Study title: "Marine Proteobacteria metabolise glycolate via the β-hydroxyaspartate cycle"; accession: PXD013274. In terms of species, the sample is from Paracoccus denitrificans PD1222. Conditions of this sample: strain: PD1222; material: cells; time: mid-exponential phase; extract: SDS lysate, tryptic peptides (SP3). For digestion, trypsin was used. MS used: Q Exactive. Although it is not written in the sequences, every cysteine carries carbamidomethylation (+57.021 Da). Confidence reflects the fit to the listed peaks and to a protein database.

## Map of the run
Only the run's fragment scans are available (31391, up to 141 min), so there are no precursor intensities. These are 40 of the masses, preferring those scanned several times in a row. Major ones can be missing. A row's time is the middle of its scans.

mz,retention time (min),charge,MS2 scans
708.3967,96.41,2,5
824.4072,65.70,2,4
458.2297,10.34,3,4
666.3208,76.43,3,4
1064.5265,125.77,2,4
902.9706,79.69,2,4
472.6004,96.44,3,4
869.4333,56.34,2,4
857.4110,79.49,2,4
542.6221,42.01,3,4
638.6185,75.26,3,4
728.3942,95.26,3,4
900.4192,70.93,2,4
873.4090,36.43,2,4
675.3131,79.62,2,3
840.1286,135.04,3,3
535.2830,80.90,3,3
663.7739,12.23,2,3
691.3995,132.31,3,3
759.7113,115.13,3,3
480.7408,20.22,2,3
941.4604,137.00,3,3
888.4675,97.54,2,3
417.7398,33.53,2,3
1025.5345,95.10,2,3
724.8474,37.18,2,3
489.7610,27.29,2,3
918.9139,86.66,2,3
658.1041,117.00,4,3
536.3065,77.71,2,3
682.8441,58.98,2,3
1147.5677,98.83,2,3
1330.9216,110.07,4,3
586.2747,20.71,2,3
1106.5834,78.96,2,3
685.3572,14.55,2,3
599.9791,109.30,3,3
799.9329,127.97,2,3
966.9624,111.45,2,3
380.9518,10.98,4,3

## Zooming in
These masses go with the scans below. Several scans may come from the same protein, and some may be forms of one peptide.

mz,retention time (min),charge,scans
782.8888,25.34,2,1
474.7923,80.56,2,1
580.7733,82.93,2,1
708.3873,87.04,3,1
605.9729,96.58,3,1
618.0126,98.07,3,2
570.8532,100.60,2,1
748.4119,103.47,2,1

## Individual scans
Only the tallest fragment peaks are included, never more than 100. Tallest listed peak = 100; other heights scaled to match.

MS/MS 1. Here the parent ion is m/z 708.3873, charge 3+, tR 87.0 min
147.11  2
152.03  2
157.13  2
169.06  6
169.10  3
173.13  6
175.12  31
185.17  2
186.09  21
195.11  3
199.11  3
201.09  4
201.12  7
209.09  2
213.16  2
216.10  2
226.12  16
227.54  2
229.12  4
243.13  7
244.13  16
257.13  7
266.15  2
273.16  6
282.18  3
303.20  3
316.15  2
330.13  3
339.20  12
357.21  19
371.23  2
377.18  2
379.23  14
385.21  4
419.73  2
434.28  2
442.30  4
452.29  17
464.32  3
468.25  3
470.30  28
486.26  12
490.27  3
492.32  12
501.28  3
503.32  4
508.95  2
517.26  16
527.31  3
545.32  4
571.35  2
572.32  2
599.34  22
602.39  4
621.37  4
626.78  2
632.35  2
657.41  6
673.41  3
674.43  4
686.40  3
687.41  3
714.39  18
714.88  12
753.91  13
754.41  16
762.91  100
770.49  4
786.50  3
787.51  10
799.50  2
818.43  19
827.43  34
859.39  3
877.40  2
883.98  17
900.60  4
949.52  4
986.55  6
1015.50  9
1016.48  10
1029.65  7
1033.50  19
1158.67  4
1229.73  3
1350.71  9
Proposed peptides: {"LDKIEPPALIPFEDVRDR": "fairly high, 90%"}
Protein: Putative peptidyl-prolyl cis-trans isomerase (Pden_2133, A1B3Y1)
Annotation: 169.10 PA internal; 175.12 y1; 195.11 PP internal; 201.12 a2; 229.12 b2; 243.13 IE internal; 244.13 DK internal; 266.15 PPA internal; 273.16 y4++; 282.18 PAL internal; 339.20 b3-H2O; 357.21 b3; 371.23 KIE internal; 379.23 PPAL internal; 442.30 a4; 452.29 b4-H2O; 470.30 b4; 486.26 DKIE internal; 492.32 PPALI internal; 517.26 y8++; 527.31 y4-H2O; 545.32 y4; 571.35 a5; 599.34 b5; 632.35 y16+++; 714.39 y12++; 753.91 y13-H2O++; 754.41 y13-NH3++; 762.91 y13++; 818.43 y14-H2O++; 827.43 y14++; 883.98 y15++; 1015.50 y8-H2O; 1016.48 y8-NH3; 1033.50 y8
Probable second peptide in the scan: GQAEEIIAVSIGVK (2+, m/z 707.40): 147.11 y1; 186.09 b2; 257.13 b3; 303.20 y3; 503.32 y5; 602.39 y6

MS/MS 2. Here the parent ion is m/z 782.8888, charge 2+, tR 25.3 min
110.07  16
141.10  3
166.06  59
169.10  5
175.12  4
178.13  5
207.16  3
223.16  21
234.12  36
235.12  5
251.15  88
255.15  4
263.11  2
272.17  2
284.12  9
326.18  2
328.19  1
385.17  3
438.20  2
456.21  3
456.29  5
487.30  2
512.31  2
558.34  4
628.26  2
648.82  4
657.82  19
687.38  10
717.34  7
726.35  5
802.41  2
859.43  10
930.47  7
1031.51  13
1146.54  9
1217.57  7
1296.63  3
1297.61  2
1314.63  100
Proposed peptides: {"IHPADTAGDEAAQIR": "high, 99%"}
Protein: Putative peptidyl-prolyl cis-trans isomerase (Pden_2133, A1B3Y1)
Annotation: 110.07 imm. H; 141.10 PA-CO internal; 169.10 PA internal; 175.12 y1; 223.16 a2; 235.12 HP internal; 251.15 b2; 284.12 PAD internal; 385.17 PADT internal; 456.21 PADTA internal; 487.30 y4; 558.34 y5; 648.82 y13-H2O++; 657.82 y13++; 687.38 y6; 717.34 y14-H2O++; 726.35 y14++; 802.41 y7; 859.43 y8; 930.47 y9; 1031.51 y10; 1146.54 y11; 1217.57 y12; 1296.63 y13-H2O; 1297.61 y13-NH3; 1314.63 y13

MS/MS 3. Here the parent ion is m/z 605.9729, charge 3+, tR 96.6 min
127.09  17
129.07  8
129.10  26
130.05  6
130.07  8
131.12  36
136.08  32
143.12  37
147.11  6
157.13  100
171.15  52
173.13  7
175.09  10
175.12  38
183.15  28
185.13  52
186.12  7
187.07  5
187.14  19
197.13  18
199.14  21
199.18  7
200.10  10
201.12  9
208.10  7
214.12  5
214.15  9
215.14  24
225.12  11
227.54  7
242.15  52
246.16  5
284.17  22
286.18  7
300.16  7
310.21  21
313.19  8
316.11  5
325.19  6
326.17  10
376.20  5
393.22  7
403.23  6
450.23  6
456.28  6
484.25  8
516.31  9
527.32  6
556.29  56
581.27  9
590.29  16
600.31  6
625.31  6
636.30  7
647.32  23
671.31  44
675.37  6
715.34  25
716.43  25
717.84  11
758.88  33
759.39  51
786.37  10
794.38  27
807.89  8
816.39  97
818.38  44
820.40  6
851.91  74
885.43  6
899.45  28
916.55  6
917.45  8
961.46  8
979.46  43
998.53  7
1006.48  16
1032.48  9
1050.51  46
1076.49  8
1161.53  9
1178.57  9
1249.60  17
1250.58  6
Proposed peptides: {"LADSLRQDVFDYFAR": "high, 99%"}
Protein: Putative peptidyl-prolyl cis-trans isomerase (Pden_2133, A1B3Y1)
Annotation: 136.08 imm. Y; 157.13 a2; 173.13 SL-CO internal; 175.12 y1; 185.13 b2; 187.07 AD internal; 201.12 SL internal; 246.16 y2; 300.16 b3; 376.20 y3-NH3; 393.22 y3; 450.23 b8++; 556.29 y4; 671.31 y5; 758.88 y12++; 759.39 y12++ iso1; 816.39 y13++; 818.38 y6; 851.91 y14++; 899.45 b8; 917.45 y7; 998.53 b9; 1032.48 y8
Probable second peptide in the scan: IQLTLAQAGQFYAEHK (3+, m/z 606.66): 147.11 y1; 242.15 b2; 284.17 y2; 456.28 b4; 484.25 y4; 647.32 y5; 794.38 y6; 979.46 y8; 1249.60 y11

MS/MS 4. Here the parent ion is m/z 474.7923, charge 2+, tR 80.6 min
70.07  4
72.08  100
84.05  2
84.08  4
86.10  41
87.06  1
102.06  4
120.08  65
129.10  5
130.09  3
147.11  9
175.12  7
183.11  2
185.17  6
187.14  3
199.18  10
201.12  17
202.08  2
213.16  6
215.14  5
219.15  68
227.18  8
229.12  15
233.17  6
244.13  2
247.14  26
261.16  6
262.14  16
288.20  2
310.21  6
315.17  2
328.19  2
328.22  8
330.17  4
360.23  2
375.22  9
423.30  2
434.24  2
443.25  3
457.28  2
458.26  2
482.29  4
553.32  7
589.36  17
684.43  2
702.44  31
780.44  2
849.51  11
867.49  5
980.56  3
Proposed peptides: {"VFLITLDK": "high, 99%"}
Protein: Putative peptidyl-prolyl cis-trans isomerase (Pden_2133, A1B3Y1)
Annotation: 72.08 imm. V; 84.08 imm. K-NH3; 86.10 imm. L/I; 120.08 imm. F; 129.10 y1-H2O; 130.09 y1-NH3; 147.11 y1; 187.14 IT-CO internal; 199.18 LI-CO internal; 201.12 LD-CO internal; 215.14 IT internal; 219.15 a2; 227.18 LI internal; 229.12 LD internal; 233.17 FL-CO internal; 244.13 y2-H2O; 247.14 b2; 261.16 FL internal; 262.14 y2; 310.21 LIT-H2O internal; 328.22 LIT internal; 330.17 TLD internal; 360.23 b3; 375.22 y3; 443.25 ITLD internal; 458.26 y4-H2O; 589.36 y5; 684.43 y6-H2O; 702.44 y6; 849.51 y7

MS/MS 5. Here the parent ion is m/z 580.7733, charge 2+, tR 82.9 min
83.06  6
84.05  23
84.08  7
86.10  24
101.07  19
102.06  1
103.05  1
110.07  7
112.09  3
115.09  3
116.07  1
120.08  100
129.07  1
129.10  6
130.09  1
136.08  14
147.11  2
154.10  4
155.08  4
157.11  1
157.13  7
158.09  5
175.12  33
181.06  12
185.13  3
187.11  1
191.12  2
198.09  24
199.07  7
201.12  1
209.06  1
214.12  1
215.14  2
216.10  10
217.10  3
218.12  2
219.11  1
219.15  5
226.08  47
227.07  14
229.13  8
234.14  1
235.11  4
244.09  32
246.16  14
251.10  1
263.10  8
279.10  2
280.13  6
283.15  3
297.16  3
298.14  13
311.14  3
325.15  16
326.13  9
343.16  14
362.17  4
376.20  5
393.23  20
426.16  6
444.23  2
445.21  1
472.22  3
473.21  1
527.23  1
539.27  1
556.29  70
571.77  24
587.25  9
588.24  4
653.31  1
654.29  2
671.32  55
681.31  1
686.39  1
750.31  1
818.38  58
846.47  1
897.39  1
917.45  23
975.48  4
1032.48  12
Against scan 3, this peptide measures about 655.36 Da lighter. Recurring here: that scan's y1, y2, y3, y4, y5, y6, y7 and y8. Moved by the same mass: scan 3's b8 to 244.09 (b2 here), b9 to 343.16 (b3 here).
Proposed peptides: {"QDVFDYFAR": "high, 99%"}
Protein: Putative peptidyl-prolyl cis-trans isomerase (Pden_2133, A1B3Y1)
Annotation: 84.05 imm. Q-NH3; 101.07 a1; 112.09 imm. R-NH3; 120.08 imm. F; 136.08 imm. Y; 157.11 y1-H2O; 158.09 y1-NH3; 175.12 y1; 191.12 FA-CO internal; 216.10 a2; 219.11 FA internal; 226.08 b2-H2O; 227.07 b2-NH3; 229.13 y2-NH3; 235.11 FD-CO internal; 244.09 b2; 246.16 y2; 251.10 DY-CO internal; 263.10 FD internal; 279.10 DY internal; 283.15 YF-CO internal; 311.14 YF internal; 325.15 b3-H2O; 326.13 b3-NH3; 343.16 b3; 362.17 DVF internal; 376.20 y3-NH3; 393.23 y3; 426.16 FDY internal; 472.22 b4-H2O; 473.21 b4-NH3; 539.27 y4-NH3; 556.29 y4; 571.77 prec-H2O++; 587.25 b5-H2O; 653.31 y5-H2O; 654.29 y5-NH3; 671.32 y5; 750.31 b6-H2O; 818.38 y6; 897.39 b7-H2O; 917.45 y7; 1032.48 y8

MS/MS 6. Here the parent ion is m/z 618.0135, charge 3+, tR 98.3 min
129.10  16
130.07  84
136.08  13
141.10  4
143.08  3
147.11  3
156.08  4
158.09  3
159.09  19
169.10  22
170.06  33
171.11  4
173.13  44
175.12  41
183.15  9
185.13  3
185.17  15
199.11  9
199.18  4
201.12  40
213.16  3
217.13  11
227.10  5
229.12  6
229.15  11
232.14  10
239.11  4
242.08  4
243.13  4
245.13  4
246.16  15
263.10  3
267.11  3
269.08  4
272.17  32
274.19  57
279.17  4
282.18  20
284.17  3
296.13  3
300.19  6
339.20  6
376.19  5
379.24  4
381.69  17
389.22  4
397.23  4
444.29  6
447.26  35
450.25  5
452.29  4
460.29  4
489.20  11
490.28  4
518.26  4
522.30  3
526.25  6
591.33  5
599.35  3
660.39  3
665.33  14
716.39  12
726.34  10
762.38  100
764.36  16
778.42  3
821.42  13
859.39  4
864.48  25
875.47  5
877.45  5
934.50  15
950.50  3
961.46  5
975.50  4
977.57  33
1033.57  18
Compared with scan 1, this peptide measures about 271.12 Da lighter. Recurring here: that scan's b2, b5 and y1. Moved by the same mass, divided by the ion's charge: scan 1's y8 to 762.38 (y6 here), y8++ to 381.69 (y6++ here).
Proposed peptides: {"LDKIEPPALIPFEDVR": "high, 99%"}
Protein: Putative peptidyl-prolyl cis-trans isomerase (Pden_2133, A1B3Y1)
Annotation: 158.09 y1-NH3; 175.12 y1; 201.12 a2; 229.12 b2; 274.19 y2; 282.18 PAL internal; 339.20 b3-H2O; 379.24 PPAL internal; 381.69 y6++; 389.22 y3; 397.23 b7++; 452.29 b4-H2O; 489.20 PFED internal; 518.26 y4; 599.35 b5; 665.33 y5; 762.38 y6; 864.48 b8; 875.47 y7; 977.57 b9

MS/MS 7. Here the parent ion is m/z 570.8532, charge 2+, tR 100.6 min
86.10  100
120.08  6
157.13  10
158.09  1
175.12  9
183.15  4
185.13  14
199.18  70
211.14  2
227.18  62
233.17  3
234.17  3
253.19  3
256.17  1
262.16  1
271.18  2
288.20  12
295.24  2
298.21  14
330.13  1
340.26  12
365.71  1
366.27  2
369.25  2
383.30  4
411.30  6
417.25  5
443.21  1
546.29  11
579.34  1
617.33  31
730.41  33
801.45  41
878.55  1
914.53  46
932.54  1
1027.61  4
Proposed peptides: {"LLLALAEELR": "high, 99%"}
Protein: Putative peptidyl-prolyl cis-trans isomerase (Pden_2133, A1B3Y1)
Annotation: 86.10 imm. L/I; 157.13 LA-CO internal; 158.09 y1-NH3; 175.12 y1; 185.13 LA internal; 199.18 a2; 227.18 b2; 256.17 ALA internal; 271.18 y2-NH3; 288.20 y2; 298.21 LLA internal; 330.13 AEE internal; 340.26 b3; 365.71 y6++; 369.25 LALA internal; 383.30 a4; 411.30 b4; 417.25 y3; 443.21 LAEE internal; 546.29 y4; 617.33 y5; 730.41 y6; 801.45 y7; 914.53 y8; 1027.61 y9

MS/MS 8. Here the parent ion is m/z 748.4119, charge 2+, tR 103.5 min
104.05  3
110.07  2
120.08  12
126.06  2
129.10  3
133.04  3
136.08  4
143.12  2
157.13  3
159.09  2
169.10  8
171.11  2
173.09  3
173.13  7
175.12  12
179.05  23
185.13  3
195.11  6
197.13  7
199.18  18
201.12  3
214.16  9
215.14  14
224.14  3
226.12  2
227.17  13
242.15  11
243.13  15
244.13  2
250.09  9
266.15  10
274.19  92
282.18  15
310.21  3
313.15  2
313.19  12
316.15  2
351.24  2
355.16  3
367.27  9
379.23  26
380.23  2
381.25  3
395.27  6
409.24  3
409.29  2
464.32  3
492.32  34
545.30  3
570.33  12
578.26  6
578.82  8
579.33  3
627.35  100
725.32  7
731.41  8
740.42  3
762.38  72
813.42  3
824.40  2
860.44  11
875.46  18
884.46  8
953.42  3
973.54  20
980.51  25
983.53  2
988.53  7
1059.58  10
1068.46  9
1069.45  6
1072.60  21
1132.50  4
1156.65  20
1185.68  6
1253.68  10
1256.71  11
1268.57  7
Against scan 6, the neutral mass is about 356.21 Da lighter. The peaks in common include scan 6's y1, y2, y6 and y7. Moved by the same mass: that scan's b5 to 243.13 (b2 here).
Proposed peptides: {"IEPPALIPFEDVR": "high, 99%"}
Protein: Putative peptidyl-prolyl cis-trans isomerase (Pden_2133, A1B3Y1)
Annotation: 120.08 imm. F; 157.13 AL-CO internal; 169.10 PA internal; 175.12 y1; 185.13 AL internal; 195.11 PP internal; 199.18 LI-CO internal; 215.14 a2; 227.17 LI internal; 243.13 b2; 266.15 PPA internal; 274.19 y2; 282.18 PAL internal; 379.23 PPAL internal; 395.27 PALI internal; 492.32 PPALI internal; 578.82 y10++; 627.35 y11++; 762.38 y6; 875.46 y7; 1059.58 y9; 1156.65 y10; 1253.68 y11

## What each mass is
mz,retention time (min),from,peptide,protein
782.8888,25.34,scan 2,IHPADTAGDEAAQIR,Putative peptidyl-prolyl cis-trans isomerase (A1B3Y1)
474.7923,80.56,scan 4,VFLITLDK,Putative peptidyl-prolyl cis-trans isomerase (A1B3Y1)
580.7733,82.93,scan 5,QDVFDYFAR,Putative peptidyl-prolyl cis-trans isomerase (A1B3Y1)
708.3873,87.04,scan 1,LDKIEPPALIPFEDVRDR,Putative peptidyl-prolyl cis-trans isomerase (A1B3Y1)
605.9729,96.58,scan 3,LADSLRQDVFDYFAR,Putative peptidyl-prolyl cis-trans isomerase (A1B3Y1)
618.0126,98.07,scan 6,LDKIEPPALIPFEDVR,Putative peptidyl-prolyl cis-trans isomerase (A1B3Y1)
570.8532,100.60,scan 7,LLLALAEELR,Putative peptidyl-prolyl cis-trans isomerase (A1B3Y1)
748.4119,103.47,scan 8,IEPPALIPFEDVR,Putative peptidyl-prolyl cis-trans isomerase (A1B3Y1)

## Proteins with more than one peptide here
- Scans 1, 2, 3, 4, 5, 6, 7 and 8: 8 peptides of Putative peptidyl-prolyl cis-trans isomerase (Pden_2133, A1B3Y1). These scans cover residues 454-471, 484-493, 586-608 and 615-629 of its 652 residues.